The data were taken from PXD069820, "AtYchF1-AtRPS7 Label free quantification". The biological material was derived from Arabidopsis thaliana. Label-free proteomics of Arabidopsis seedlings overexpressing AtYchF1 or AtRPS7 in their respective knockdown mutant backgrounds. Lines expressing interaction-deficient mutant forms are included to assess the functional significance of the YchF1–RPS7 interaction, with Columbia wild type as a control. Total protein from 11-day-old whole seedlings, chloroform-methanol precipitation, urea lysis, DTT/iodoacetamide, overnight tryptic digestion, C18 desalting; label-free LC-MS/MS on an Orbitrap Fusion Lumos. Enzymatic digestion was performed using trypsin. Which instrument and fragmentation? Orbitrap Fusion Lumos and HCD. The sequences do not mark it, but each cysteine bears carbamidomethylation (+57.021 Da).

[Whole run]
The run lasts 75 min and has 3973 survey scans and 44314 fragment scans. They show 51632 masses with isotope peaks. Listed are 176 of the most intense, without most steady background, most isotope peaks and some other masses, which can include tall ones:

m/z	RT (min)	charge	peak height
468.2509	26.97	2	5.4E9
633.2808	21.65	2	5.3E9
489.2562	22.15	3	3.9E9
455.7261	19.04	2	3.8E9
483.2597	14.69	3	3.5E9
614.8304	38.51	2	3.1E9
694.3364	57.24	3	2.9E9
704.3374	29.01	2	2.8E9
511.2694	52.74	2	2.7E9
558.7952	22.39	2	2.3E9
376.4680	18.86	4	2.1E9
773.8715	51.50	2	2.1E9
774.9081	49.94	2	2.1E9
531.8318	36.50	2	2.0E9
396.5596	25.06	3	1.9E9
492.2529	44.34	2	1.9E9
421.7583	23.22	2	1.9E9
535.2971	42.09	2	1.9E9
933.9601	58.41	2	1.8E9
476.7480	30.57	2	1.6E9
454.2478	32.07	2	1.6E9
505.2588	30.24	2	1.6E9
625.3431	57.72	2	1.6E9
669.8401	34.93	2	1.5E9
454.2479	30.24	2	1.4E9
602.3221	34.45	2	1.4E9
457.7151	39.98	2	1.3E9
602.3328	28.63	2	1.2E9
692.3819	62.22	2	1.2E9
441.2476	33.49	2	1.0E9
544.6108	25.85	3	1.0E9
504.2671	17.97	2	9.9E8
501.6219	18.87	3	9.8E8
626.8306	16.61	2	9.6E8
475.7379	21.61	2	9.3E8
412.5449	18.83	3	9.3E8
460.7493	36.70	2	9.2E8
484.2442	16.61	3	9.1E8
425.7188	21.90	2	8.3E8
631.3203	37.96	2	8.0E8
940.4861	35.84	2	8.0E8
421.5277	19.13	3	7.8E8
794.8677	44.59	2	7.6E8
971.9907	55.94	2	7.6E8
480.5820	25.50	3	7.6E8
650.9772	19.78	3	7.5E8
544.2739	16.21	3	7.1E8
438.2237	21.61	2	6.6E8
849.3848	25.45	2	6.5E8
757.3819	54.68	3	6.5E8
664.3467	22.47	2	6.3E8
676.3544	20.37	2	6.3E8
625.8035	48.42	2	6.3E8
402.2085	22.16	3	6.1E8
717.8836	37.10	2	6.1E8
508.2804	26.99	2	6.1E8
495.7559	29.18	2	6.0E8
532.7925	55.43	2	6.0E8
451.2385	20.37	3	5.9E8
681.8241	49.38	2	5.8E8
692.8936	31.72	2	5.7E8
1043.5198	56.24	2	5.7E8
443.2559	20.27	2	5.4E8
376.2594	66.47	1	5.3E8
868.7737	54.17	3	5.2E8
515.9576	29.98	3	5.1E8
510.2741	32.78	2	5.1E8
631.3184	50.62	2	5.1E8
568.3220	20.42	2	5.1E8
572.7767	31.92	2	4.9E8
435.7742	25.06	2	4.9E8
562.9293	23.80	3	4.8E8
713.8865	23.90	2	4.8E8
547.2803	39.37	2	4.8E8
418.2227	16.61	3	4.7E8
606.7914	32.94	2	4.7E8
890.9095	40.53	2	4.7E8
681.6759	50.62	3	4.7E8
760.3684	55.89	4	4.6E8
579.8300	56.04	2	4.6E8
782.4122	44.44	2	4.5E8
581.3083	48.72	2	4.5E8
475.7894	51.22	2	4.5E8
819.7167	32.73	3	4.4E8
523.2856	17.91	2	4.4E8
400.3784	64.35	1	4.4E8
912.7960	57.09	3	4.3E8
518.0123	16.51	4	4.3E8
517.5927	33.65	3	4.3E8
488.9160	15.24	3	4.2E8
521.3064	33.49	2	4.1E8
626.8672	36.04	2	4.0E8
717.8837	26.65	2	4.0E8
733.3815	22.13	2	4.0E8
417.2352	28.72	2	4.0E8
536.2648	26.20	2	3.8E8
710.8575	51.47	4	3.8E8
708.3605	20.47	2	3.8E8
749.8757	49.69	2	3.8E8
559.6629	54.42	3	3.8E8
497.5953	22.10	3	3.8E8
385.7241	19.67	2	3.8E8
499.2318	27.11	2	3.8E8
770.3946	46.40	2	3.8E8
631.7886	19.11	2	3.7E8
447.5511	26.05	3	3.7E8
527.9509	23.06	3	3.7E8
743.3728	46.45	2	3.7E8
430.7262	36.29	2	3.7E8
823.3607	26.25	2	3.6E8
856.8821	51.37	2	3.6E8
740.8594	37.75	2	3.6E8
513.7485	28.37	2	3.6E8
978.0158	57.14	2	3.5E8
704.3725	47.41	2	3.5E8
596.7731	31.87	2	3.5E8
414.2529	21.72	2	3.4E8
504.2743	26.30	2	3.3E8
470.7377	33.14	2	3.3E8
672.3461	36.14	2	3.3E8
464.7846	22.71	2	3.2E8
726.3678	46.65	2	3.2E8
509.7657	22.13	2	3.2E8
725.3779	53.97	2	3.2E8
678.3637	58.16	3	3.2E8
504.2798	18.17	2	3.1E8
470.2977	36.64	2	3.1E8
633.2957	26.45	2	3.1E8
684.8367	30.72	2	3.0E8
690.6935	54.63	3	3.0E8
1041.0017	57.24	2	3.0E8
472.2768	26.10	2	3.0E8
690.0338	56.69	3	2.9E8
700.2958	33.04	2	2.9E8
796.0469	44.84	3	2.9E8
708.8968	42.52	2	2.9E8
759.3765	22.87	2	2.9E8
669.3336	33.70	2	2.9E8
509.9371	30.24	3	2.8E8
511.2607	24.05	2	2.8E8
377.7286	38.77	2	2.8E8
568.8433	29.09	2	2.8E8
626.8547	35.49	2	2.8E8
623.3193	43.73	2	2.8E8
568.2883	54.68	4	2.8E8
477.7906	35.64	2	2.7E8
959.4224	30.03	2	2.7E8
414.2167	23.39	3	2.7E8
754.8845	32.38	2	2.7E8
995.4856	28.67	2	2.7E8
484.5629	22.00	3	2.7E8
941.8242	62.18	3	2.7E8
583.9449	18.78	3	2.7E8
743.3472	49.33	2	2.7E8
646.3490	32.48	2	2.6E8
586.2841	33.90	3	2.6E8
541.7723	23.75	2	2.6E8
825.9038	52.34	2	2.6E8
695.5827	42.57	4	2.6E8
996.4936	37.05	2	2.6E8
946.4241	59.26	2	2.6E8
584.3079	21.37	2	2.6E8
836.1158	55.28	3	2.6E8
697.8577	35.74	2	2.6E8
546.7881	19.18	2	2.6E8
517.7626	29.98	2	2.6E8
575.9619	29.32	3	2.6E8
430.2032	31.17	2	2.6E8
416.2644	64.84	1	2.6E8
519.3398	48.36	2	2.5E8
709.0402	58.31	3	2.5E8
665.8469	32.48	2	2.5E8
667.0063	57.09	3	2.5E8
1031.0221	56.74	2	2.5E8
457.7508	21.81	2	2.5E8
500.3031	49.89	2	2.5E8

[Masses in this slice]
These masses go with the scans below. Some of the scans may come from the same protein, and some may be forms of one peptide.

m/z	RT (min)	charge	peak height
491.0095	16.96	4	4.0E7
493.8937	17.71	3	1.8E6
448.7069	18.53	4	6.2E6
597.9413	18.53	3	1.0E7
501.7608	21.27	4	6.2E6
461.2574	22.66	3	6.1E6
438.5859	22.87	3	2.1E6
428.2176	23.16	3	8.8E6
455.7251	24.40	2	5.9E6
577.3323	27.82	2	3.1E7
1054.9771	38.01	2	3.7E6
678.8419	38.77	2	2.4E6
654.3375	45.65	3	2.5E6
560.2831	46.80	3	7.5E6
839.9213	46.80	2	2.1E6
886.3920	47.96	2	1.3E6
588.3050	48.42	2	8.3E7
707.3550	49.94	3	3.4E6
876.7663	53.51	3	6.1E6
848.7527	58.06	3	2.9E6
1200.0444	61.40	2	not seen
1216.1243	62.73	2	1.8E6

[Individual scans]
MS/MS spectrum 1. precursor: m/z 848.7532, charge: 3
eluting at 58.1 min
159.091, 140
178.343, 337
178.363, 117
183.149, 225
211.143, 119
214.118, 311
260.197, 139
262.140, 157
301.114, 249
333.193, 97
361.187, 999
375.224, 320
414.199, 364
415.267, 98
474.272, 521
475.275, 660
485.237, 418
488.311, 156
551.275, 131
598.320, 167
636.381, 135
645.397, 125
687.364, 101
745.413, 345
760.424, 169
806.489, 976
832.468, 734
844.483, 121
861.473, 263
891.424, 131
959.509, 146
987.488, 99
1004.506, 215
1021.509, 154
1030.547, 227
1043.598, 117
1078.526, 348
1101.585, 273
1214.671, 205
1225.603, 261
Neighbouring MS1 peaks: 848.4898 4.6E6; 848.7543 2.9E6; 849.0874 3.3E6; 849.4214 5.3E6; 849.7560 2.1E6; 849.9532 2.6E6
Identified fragments: none
Sequences that fit: unidentified

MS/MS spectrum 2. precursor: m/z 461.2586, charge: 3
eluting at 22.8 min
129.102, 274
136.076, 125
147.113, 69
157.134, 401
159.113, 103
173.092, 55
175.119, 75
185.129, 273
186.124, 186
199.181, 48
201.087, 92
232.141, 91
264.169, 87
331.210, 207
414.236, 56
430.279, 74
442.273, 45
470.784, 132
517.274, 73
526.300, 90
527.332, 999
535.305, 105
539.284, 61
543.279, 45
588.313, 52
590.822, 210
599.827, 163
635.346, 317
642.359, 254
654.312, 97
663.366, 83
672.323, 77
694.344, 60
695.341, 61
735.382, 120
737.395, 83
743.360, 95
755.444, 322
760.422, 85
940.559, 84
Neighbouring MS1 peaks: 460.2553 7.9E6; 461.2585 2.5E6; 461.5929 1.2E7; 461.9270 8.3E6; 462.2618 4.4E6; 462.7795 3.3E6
Identified fragments: none
Sequences that fit: not identified
Some peaks fit a peptide that may have been co-isolated: LAEEGKLDPVVGR (3+, m/z 461.59): y1 175.119, b2 185.129, y2 232.141, y3 331.210, y4 430.279, y5 527.332, y6 642.359, y7 755.444, y9 940.559

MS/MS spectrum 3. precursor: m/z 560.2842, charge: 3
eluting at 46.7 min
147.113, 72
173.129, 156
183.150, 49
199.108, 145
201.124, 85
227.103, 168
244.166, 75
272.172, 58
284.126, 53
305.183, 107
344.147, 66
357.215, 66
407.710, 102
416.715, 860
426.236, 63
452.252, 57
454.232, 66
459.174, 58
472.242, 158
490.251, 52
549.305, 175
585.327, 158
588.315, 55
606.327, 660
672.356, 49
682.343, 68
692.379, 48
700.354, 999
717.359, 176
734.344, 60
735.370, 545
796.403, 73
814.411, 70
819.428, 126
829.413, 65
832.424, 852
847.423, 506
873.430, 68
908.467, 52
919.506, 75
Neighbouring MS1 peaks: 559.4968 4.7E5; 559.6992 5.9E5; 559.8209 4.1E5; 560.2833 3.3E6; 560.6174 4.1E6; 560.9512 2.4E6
Identified fragments: {"147.113": "y1 +K", "305.183": "y3 +GT", "452.252": "y4 +F", "549.305": "y5 +P", "606.327": "y6 +G", "735.370": "y7 +E", "832.424": "y8 +P", "416.715": "y8++", "490.251": "y9++ +F", "357.215": "b3 +KLD", "472.242": "b4 +D", "585.327": "b5 +I", "700.354": "b6 +D", "847.423": "b7 +F", "588.315": "y6-H2O", "717.359": "y7-H2O", "814.411": "y8-H2O", "407.710": "y8-H2O++", "454.232": "b4-H2O", "682.343": "b6-H2O", "829.413": "b7-H2O", "672.356": "a6", "819.428": "a7", "199.108": "internal PE-CO", "227.103": "internal PE", "284.126": "internal PEG", "344.147": "internal LDD", "459.174": "internal DDID"}
Sequences that fit:
  KLDDIDFPEGPFGTK (confidence 99%)

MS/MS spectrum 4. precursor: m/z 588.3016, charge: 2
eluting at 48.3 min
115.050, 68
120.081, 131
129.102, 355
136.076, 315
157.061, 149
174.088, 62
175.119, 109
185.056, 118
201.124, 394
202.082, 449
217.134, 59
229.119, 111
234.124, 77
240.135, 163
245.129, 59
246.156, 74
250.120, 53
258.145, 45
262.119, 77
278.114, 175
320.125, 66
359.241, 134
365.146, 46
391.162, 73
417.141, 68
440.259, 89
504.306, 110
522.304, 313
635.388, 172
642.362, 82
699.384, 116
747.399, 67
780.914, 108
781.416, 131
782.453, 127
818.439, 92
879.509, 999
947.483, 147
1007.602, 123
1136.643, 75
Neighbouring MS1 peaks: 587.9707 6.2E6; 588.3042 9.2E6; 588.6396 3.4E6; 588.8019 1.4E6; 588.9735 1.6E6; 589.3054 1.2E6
Identified fragments: {"747.399": "y6", "818.439": "y7 +A", "947.483": "y8 +E", "229.119": "b2 +DI", "129.102": "y1-H2O", "201.124": "a2"}
Sequences that fit:
  DIEATWEALK (confidence 90%)
Looks chimeric with: SNYNFEKPFLYLAR (3+, m/z 587.97): y1 175.119, b2 202.082, y2 246.156, y3 359.241, b3 365.146, y4 522.304, y5 635.388, y6 782.453, y7 879.509, y8 1007.602, y9 1136.643

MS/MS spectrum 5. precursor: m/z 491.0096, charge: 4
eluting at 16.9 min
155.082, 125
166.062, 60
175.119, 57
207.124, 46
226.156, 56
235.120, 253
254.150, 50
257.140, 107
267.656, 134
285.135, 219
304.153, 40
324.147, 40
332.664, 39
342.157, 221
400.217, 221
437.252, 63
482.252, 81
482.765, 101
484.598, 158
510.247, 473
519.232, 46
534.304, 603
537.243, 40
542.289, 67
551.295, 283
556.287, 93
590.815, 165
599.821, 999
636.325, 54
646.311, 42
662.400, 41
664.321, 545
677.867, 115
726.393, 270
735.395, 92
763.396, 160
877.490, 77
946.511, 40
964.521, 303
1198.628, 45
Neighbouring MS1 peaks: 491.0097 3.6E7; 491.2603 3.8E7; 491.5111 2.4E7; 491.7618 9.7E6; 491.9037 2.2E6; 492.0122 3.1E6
Identified fragments: {"175.119": "y1 +R", "437.252": "y3 +YV", "534.304": "y4 +P", "267.656": "y4++", "662.400": "y5 +K", "877.490": "y7 +NT", "964.521": "y8 +S", "482.765": "y8++", "551.295": "y9++ +H", "1198.628": "y10 +P", "599.821": "y10++", "400.217": "y10+++", "677.867": "y12++ +GV", "726.393": "y13++ +P", "484.598": "y13+++", "285.135": "b2 +HF", "342.157": "b3 +G", "510.247": "b5 +PA", "304.153": "b6++ +P", "664.321": "b7 +G", "332.664": "b7++", "763.396": "b8 +V", "946.511": "y8-H2O", "542.289": "y9-H2O++", "590.815": "y10-H2O++", "324.147": "b3-H2O", "646.311": "b7-H2O", "257.140": "a2", "482.252": "a5", "636.325": "a7", "735.395": "a8", "155.082": "internal GP", "207.124": "internal PH-CO", "226.156": "internal KP", "235.120": "internal PH", "254.150": "internal PGV", "537.243": "internal PHSNT"}
Sequences that fit:
  HFGPAPGVPHSNTKPYVR (confidence 99%)

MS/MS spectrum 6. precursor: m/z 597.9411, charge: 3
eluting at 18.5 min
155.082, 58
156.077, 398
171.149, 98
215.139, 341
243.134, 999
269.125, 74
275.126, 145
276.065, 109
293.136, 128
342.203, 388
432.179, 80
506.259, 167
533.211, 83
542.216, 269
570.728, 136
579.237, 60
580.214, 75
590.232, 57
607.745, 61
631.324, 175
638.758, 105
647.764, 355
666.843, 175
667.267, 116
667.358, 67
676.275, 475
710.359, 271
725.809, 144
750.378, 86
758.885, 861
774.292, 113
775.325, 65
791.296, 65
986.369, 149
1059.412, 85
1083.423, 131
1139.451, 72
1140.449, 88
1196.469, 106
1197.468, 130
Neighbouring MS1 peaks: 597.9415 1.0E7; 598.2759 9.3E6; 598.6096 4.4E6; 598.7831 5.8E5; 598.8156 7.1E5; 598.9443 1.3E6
Identified fragments: {"156.077": "y1 +H", "293.136": "y2 +H", "580.214": "y5 +GDD", "774.292": "y7 +GH", "986.369": "y9 +PD", "1083.423": "y10 +P", "542.216": "y10++", "1140.449": "y11 +G", "570.728": "y11++", "1197.468": "y12 +G", "647.764": "y13++ +P", "676.275": "y14++ +G", "725.809": "y15++ +V", "243.134": "b2 +LE", "342.203": "b3 +V", "275.126": "y2-H2O", "533.211": "y10-H2O++", "590.232": "y12-H2O++", "638.758": "y13-H2O++", "667.267": "y14-H2O++", "215.139": "a2", "155.082": "internal GP", "269.125": "internal GPGG"}
Sequences that fit:
  LEVVGPGGPPDGHGDDHH (confidence 99%)

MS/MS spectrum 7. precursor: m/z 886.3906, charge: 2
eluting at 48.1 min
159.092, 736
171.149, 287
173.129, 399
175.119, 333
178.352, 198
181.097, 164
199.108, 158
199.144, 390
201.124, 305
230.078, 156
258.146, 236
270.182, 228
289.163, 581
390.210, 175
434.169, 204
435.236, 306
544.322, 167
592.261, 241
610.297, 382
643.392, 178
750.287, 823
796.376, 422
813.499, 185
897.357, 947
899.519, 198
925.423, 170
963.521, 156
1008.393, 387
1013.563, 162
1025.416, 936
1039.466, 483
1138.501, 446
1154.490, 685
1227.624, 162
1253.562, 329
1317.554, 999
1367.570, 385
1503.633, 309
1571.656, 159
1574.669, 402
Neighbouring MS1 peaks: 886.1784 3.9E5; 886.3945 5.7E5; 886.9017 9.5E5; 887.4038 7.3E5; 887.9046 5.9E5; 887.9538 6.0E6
Identified fragments: {"175.119": "y1 +R", "289.163": "y3 +GG", "750.287": "y7", "897.357": "y8 +F", "1025.416": "y9 +Q", "1138.501": "y10 +I", "1367.570": "y12 +ND", "1571.656": "y14 +GF", "201.124": "b2 +SL", "258.146": "b3 +G", "1008.393": "y9-NH3", "173.129": "a2", "230.078": "internal ND", "434.169": "internal GFND"}
Sequences that fit:
  SLGFNDIQFGCEDGGR (confidence 99%)
Looks chimeric with: VVAWYDNEWGYSQR (2+, m/z 886.91): b2 199.144, b3 270.182, y3 390.210, y5 610.297, y6 796.376, y7 925.423, y8 1039.466, y9 1154.490, y10 1317.554, y11 1503.633, y12 1574.669

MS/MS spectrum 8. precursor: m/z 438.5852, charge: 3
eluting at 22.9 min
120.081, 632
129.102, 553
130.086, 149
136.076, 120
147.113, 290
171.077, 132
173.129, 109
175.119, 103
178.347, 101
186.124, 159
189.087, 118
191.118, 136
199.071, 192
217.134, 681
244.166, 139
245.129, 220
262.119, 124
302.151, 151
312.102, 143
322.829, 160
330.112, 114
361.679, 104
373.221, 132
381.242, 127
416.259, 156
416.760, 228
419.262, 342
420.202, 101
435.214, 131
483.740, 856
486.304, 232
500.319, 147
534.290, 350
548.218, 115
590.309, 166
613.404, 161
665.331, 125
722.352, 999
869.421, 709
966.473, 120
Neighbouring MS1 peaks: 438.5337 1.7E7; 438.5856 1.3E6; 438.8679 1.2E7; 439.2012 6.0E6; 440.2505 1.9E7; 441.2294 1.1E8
Identified fragments: {"175.119": "y1 +R", "373.221": "y3 +TP", "486.304": "y4 +L"}
Sequences that fit:
  KEIQESLLTPR (confidence 90%)
Looks chimeric with: ESMPFGMDSGKK (3+, m/z 438.53): y1 147.113, y4 419.262, y5 534.290, y6 665.331, y7 722.352, y8 869.421, y9 966.473

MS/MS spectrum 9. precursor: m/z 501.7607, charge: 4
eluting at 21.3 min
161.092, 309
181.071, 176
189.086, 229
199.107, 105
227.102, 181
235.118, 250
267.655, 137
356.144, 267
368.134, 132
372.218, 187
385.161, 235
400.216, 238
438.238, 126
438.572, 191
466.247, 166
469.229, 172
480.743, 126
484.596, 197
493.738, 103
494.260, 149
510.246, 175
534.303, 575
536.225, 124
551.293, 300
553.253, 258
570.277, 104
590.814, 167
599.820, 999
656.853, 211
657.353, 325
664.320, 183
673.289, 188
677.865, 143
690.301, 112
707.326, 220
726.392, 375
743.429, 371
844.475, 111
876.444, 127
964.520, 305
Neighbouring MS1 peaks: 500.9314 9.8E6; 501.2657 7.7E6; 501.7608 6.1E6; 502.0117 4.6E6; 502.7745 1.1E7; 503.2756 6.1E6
Relative to scan 5, this peptide measures about 43.00 Da heavier. The peaks in common include that scan's y4++, y8, y9++, y10++, y10+++, y12++, y13++ and y13+++. Shifted by that mass: that scan's b3 to 385.161, b5 to 553.253, b7 to 707.326.
Identified fragments: {"534.303": "y4", "267.655": "y4++", "964.520": "y8", "551.293": "y9++ +H", "599.820": "y10++ +P", "400.216": "y10+++", "677.865": "y12++ +GV", "726.392": "y13++ +P", "484.596": "y13+++", "181.071": "b1 +[Carbamyl]-H", "385.161": "b3 +FG", "553.253": "b5 +PA", "707.326": "b7 +PG", "590.814": "y10-H2O++", "235.118": "internal PH"}
Sequences that fit:
  [Carbamyl]-HFGPAPGVPHSNTKPYVR (confidence 85%)
  something else (confidence 15%)

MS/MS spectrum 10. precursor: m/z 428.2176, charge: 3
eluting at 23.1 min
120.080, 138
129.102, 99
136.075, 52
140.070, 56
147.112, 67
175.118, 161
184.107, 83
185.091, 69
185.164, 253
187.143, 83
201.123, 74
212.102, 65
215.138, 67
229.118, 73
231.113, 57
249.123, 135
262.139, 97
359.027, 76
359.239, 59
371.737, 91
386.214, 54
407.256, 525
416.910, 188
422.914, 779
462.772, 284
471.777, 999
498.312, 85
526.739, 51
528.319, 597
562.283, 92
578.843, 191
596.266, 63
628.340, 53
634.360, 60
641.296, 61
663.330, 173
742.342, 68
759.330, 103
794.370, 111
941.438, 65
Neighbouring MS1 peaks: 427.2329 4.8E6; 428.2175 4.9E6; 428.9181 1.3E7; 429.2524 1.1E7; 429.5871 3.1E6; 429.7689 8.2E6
Identified fragments: {"147.112": "y1 +K", "262.139": "y2 +D", "562.283": "y5 +GKD", "663.330": "y6 +T", "794.370": "y7 +M", "941.438": "y8 +F", "129.102": "y1-H2O", "526.739": "y9-H2O++", "185.164": "a2", "120.080": "immonium F"}
Sequences that fit:
  LVEFMTGKDDK (confidence 99%)

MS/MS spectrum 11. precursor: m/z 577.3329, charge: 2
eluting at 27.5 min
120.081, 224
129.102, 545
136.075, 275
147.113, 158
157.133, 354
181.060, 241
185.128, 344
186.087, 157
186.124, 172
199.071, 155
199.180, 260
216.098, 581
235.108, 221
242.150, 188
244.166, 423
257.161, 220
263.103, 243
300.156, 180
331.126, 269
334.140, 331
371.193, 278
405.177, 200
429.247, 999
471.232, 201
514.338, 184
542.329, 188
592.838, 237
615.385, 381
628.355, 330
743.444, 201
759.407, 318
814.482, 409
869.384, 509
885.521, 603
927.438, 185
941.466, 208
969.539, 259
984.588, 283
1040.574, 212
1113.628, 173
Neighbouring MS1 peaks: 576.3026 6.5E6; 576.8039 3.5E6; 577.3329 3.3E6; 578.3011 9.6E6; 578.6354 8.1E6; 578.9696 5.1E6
Identified fragments: {"147.113": "y1 +K", "429.247": "y4 +PAN", "542.329": "y5 +I", "969.539": "y9", "1040.574": "y10 +A", "185.128": "b2 +IA", "242.150": "b3 +G", "371.193": "b4 +E", "129.102": "y1-H2O", "157.133": "a2", "300.156": "internal GEI"}
Sequences that fit:
  IAGEIQIPANK (confidence 99%)
Looks chimeric with: SQDFAAEVAAQTAAKPK (3+, m/z 578.30): b2 216.098, y2 244.166, b3 331.126, y5 514.338, y6 615.385, y7 743.444, y8 814.482, y9 885.521, y10 984.588, y11 1113.628

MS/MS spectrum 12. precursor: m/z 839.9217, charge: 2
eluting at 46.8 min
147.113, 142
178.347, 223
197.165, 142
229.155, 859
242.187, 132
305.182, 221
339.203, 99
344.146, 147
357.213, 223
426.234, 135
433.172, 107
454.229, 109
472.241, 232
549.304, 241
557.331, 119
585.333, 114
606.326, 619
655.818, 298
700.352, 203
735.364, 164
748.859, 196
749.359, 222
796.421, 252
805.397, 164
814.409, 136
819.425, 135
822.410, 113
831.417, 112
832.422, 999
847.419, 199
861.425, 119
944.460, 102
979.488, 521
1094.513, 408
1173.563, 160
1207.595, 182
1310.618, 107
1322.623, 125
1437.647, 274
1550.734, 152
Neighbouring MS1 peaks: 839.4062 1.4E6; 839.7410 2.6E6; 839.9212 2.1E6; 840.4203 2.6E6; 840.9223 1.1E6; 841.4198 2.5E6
The same neutral mass as scan 3, at another charge and at about the same time. The peaks in common include scan 3's b6, b7, y1, y3, y5, y6, y7 and y8.
Identified fragments: {"147.113": "y1 +K", "305.182": "y3 +GT", "549.304": "y5 +PF", "606.326": "y6 +G", "735.364": "y7 +E", "832.422": "y8 +P", "979.488": "y9 +F", "1094.513": "y10 +D", "1207.595": "y11 +I", "1322.623": "y12 +D", "1437.647": "y13 +D", "1550.734": "y14 +L", "242.187": "b2 +KL", "357.213": "b3 +D", "472.241": "b4 +D", "585.333": "b5 +I", "700.352": "b6 +D", "847.419": "b7 +F", "944.460": "b8 +P", "814.409": "y8-H2O", "339.203": "b3-H2O", "454.229": "b4-H2O", "557.331": "a5", "819.425": "a7", "831.417": "precursor-NH3++", "344.146": "internal LDD"}
Sequences that fit:
  KLDDIDFPEGPFGTK (confidence 99%)

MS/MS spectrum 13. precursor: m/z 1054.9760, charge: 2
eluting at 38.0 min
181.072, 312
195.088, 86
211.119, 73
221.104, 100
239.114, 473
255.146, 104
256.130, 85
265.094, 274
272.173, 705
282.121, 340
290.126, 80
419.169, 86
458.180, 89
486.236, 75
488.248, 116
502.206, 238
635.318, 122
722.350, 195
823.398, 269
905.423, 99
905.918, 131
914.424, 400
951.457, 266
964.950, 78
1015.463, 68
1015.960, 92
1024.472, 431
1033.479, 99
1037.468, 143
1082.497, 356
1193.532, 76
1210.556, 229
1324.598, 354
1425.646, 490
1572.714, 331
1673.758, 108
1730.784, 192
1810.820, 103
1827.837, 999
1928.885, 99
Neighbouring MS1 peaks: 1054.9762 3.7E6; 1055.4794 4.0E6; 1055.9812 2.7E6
Identified fragments: none
Sequences that fit: unassigned

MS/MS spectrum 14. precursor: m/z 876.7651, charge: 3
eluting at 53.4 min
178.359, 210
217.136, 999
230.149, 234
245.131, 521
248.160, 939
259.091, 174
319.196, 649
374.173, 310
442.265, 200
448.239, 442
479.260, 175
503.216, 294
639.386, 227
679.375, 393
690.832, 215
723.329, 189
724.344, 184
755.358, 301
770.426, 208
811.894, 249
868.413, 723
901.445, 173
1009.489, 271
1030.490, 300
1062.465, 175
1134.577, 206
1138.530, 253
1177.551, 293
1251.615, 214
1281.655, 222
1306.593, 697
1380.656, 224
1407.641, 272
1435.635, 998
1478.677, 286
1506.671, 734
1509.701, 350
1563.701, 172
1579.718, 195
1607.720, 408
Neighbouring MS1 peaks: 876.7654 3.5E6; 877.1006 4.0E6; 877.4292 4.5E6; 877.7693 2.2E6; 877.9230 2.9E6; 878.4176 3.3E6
Identified fragments: none
Sequences that fit: not identified
Some peaks fit a peptide that may have been co-isolated: MLEEIEREFEEATK (2+, m/z 877.42): b2 245.131, y2 248.160, y3 319.196, b3 374.173, y4 448.239, b4 503.216, b7 901.445, y8 1009.489, b8 1030.490, y9 1138.530, b9 1177.551, y10 1251.615, b10 1306.593, y11 1380.656, b11 1435.635, b12 1506.671, y12 1509.701, b13 1607.720

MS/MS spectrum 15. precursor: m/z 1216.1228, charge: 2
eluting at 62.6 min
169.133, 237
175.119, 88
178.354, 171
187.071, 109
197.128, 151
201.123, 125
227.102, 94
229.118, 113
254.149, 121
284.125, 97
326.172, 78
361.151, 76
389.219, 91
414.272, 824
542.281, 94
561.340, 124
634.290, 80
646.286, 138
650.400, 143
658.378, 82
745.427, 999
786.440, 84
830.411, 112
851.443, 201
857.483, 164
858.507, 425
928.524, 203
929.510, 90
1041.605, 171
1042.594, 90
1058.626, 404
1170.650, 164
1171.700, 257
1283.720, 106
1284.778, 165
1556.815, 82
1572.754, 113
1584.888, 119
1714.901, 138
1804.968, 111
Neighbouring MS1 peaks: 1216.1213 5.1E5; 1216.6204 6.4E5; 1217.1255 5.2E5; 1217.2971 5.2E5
Identified fragments: {"414.272": "y4", "561.340": "y5 +F", "745.427": "y7 +PS", "858.507": "y8 +L", "1058.626": "y10 +TV", "1171.700": "y11 +I", "1284.778": "y12 +L", "1584.888": "y15 +NDA", "1804.968": "y17 +GY", "1041.605": "y10-NH3", "169.133": "internal PV-CO", "187.071": "internal GE", "197.128": "internal PV", "201.123": "internal TV", "227.102": "internal EP", "254.149": "internal PVG", "284.125": "internal GEP", "326.172": "internal EPV", "646.286": "internal PVGYND"}
Sequences that fit:
  EDGEPVGYNDALITVLPSFPGIK (confidence 65%)
  EDGEPVGYNDALISILPSFPGIK (confidence 25%)
More than one sequence is compatible with the scan.

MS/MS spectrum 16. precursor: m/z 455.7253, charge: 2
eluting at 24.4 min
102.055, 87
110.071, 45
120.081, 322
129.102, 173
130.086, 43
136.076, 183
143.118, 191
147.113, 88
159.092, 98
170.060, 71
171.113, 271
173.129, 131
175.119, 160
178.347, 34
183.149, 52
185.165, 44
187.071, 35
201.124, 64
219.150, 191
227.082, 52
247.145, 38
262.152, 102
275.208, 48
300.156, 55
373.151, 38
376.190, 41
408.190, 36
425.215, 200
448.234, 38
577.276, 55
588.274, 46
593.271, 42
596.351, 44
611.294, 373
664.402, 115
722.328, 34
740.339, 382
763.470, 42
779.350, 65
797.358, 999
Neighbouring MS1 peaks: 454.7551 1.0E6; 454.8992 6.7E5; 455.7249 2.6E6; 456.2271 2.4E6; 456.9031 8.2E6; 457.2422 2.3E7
Identified fragments: {"175.119": "y1 +R", "262.152": "y2 +S", "425.215": "y3 +Y", "611.294": "y4 +W", "740.339": "y5 +E", "797.358": "y6 +G", "171.113": "b2 +IG", "300.156": "b3 +E", "408.190": "y3-NH3", "722.328": "y5-H2O", "779.350": "y6-H2O", "143.118": "a2", "187.071": "internal GE", "373.151": "internal GEW", "102.055": "immonium E", "136.076": "immonium Y", "159.092": "immonium W"}
Sequences that fit:
  IGEWYSR (confidence 99%)

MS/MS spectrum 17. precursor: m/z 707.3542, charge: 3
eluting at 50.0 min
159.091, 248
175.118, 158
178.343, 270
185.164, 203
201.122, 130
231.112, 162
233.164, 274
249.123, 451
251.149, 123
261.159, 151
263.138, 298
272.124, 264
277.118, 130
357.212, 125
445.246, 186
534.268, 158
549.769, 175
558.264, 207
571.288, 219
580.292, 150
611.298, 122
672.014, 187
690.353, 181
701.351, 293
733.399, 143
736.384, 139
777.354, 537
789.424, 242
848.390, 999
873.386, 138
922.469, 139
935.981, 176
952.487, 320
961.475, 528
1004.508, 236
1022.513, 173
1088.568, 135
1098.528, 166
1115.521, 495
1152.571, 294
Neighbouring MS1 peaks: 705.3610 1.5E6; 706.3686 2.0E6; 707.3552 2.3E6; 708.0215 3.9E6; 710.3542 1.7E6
Identified fragments: {"534.268": "y5", "777.354": "y8 +GGE", "848.390": "y9 +A", "961.475": "y10 +L", "1098.528": "y11 +H", "549.769": "y11++", "736.384": "y14++ +FLL", "922.469": "y17++ +EDK", "277.118": "b2 +EF", "1022.513": "b8", "580.292": "b9++ +H", "1004.508": "b8-H2O", "571.288": "b9-H2O++", "249.123": "a2", "701.351": "precursor-H2O+++", "233.164": "internal FL-CO", "251.149": "internal LH", "261.159": "internal FL", "159.091": "immonium W"}
Sequences that fit:
  EFEDKFLLHLAGGEGSGWK (confidence 90%)

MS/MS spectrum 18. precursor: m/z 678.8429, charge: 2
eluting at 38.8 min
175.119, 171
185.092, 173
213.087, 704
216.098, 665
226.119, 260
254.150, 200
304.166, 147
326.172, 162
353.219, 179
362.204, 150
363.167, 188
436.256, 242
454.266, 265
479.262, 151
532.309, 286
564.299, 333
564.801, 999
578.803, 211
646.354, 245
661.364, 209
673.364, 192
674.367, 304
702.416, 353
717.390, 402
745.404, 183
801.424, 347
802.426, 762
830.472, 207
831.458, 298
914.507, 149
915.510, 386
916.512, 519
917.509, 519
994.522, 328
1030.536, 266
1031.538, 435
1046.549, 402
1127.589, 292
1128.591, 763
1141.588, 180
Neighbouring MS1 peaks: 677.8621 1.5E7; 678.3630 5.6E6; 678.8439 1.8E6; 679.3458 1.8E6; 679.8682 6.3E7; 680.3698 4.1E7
Identified fragments: {"362.204": "y3 +NTK", "532.309": "y5 +GL", "702.416": "y7 +GI", "831.458": "y8 +E", "994.522": "y9 +Y", "1141.588": "y10 +F", "216.098": "b2 +TN", "363.167": "b3 +F"}
Sequences that fit:
  TNFYEGIGLNTK (confidence 99%)

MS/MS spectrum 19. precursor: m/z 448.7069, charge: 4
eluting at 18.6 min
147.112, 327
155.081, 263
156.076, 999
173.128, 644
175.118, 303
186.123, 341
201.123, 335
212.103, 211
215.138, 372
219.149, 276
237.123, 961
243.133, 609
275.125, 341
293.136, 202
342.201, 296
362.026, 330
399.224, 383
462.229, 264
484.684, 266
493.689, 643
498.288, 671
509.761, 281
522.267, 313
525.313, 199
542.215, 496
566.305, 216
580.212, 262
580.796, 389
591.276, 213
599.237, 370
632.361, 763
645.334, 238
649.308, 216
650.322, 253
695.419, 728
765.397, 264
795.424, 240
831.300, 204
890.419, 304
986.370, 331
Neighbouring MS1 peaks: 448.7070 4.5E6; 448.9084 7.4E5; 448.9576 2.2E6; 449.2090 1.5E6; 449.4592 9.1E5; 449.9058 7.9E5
The same neutral mass as scan 6, at another charge and at about the same time. Recurring here: that scan's b2, b3, y1, y2, y5, y9 and y10++.
Identified fragments: {"156.076": "y1 +H", "293.136": "y2 +H", "580.212": "y5 +GDD", "986.370": "y9", "493.689": "y9++", "542.215": "y10++ +P", "599.237": "y12++ +GG", "243.133": "b2 +LE", "342.201": "b3 +V", "498.288": "b5 +VG", "275.125": "y2-H2O", "484.684": "y9-H2O++", "215.138": "a2", "212.103": "internal GPG"}
Sequences that fit:
  LEVVGPGGPPDGHGDDHH (confidence 99%)

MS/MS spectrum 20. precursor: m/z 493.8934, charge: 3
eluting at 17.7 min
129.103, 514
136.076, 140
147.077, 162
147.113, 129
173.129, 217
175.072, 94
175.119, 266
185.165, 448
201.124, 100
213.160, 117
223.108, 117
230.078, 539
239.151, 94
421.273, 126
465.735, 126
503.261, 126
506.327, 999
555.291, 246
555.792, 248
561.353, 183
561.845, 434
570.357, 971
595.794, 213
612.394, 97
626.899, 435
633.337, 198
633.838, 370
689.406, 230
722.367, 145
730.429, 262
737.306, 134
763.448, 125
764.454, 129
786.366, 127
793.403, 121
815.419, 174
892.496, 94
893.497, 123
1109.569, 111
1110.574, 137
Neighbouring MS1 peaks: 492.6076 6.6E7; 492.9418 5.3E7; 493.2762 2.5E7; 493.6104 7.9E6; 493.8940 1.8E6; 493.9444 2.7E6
Identified fragments: {"147.113": "y1 +K", "722.367": "y5", "793.403": "y6 +A", "465.735": "y7++ +H", "595.794": "y9++ +PY", "175.072": "b2 +SS", "129.103": "y1-H2O", "147.077": "a2", "136.076": "immonium Y"}
Sequences that fit:
  SSDPYHAFYQHK (confidence 90%)

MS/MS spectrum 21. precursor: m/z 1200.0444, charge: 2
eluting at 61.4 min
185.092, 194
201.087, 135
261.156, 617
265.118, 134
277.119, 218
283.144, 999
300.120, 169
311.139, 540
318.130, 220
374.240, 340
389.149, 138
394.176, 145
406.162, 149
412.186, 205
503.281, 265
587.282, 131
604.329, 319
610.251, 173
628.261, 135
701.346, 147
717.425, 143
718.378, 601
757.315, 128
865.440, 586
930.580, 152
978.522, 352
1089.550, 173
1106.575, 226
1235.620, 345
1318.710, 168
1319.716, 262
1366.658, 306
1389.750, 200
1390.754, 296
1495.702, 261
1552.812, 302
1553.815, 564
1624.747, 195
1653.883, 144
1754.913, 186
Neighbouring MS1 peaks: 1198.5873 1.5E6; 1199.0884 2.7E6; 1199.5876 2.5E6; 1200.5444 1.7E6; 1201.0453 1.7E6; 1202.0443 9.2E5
Identified fragments: {"261.156": "y2 +NK", "374.240": "y3 +I", "503.281": "y4 +E", "604.329": "y5 +T", "718.378": "y6 +N", "865.440": "y7 +F", "978.522": "y8 +L", "1106.575": "y9 +Q", "1235.620": "y10 +E", "1366.658": "y11 +M", "1495.702": "y12 +E", "1624.747": "y13 +E", "311.139": "b2 +FY", "412.186": "b3 +T", "628.261": "b5 +TD", "701.346": "y6-NH3", "1089.550": "y9-NH3", "394.176": "b3-H2O", "610.251": "b5-H2O", "757.315": "b6-H2O", "283.144": "a2", "265.118": "internal YT", "277.119": "internal FE", "300.120": "internal TTD-H2O", "318.130": "internal TTD", "389.149": "internal MEQ", "406.162": "internal FEE"}
Sequences that fit:
  FYTTDFEEMEQLFNTEINK (confidence 99%)

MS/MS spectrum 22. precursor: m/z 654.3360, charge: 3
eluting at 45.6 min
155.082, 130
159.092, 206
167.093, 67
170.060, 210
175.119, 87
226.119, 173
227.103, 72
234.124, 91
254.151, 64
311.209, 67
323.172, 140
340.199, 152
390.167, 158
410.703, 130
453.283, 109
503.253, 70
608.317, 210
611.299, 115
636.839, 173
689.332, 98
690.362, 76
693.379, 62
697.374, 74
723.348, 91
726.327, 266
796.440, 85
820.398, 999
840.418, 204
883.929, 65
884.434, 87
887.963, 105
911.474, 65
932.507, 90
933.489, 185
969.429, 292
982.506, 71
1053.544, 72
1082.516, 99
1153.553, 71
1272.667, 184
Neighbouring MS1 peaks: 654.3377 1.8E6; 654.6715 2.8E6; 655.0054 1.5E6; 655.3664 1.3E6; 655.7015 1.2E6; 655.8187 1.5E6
Identified fragments: {"175.119": "y1 +R", "608.317": "y5", "723.348": "y6 +D", "820.398": "y7 +P", "410.703": "y7++", "933.489": "y8 +L", "1272.667": "y11 +PNK", "636.839": "y11++", "693.379": "y12++ +I", "887.963": "y15++ +PEY", "689.332": "b5", "227.103": "internal PE", "340.199": "internal PNK", "390.167": "internal PEY", "453.283": "internal IPNK", "503.253": "internal PEYI", "159.092": "immonium W"}
Sequences that fit:
  WPEYIPNKLPDGNYVR (confidence 99%)

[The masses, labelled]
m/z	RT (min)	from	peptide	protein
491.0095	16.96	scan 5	HFGPAPGVPHSNTKPYVR	RPL18C
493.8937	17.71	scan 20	SSDPYHAFYQHK	At1g14650
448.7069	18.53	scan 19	LEVVGPGGPPDGHGDDHH	COX5B-2
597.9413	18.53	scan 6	LEVVGPGGPPDGHGDDHH	COX5B-2
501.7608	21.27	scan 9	[Carbamyl]-HFGPAPGVPHSNTKPYVR	RPL18C
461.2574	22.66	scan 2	unknown	-
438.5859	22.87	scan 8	KEIQESLLTPR	CRD1
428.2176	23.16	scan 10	LVEFMTGKDDK	RPL18C
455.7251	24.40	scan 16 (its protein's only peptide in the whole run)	IGEWYSR	MJC20.26 (rests on one peptide)
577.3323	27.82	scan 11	IAGEIQIPANK	At1g14650
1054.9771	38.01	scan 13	unknown	-
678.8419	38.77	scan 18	TNFYEGIGLNTK	CRD1
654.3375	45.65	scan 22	WPEYIPNKLPDGNYVR	MAM1
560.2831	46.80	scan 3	KLDDIDFPEGPFGTK	COX5B-2
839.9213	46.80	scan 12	KLDDIDFPEGPFGTK	COX5B-2
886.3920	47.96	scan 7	SLGFNDIQFGCEDGGR	MAM1
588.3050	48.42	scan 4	DIEATWEALK	MAM1 (or a close relative)
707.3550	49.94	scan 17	EFEDKFLLHLAGGEGSGWK	DRP2B (or a close relative)
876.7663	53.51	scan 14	unknown	-
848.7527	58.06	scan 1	unknown	-
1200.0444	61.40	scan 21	FYTTDFEEMEQLFNTEINK	CRD1
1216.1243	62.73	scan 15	EDGEPVGYNDALITVLPSFPGIK (uncertain)	BLP1, if the peptide is right

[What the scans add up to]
- Scans 3, 6, 12 and 19: 2 peptides of Cytochrome c oxidase subunit 5b-2, mitochondrial (COX5B-2, Q9SSB8). These scans cover residues 90-104 and 154-171 of its 171 residues.
- Scans 4, 7 and 22: 3 peptides of Methylthioalkylmalate synthase 1, chloroplastic (MAM1, Q9FG67). These scans cover residues 71-86, 169-178 and 220-235 of its 506 residues. 1 of the peptides could also come from a close relative.
- Scans 5, 9 and 10: 2 peptides of Large ribosomal subunit protein eL18x (RPL18C, Q940B0). These scans cover residues 67-77 and 150-167 of its 187 residues.
- Scans 8, 18 and 21: 3 peptides of Magnesium-protoporphyrin IX monomethyl ester [oxidative] cyclase, chloroplastic (CRD1, Q9M591). These scans cover residues 59-88 and 302-313 of its 409 residues.
- Scans 11 and 20: 2 peptides of Probable splicing factor 3A subunit 1 (At1g14650, Q8RXF1). These scans cover residues 105-116 and 736-746 of its 785 residues.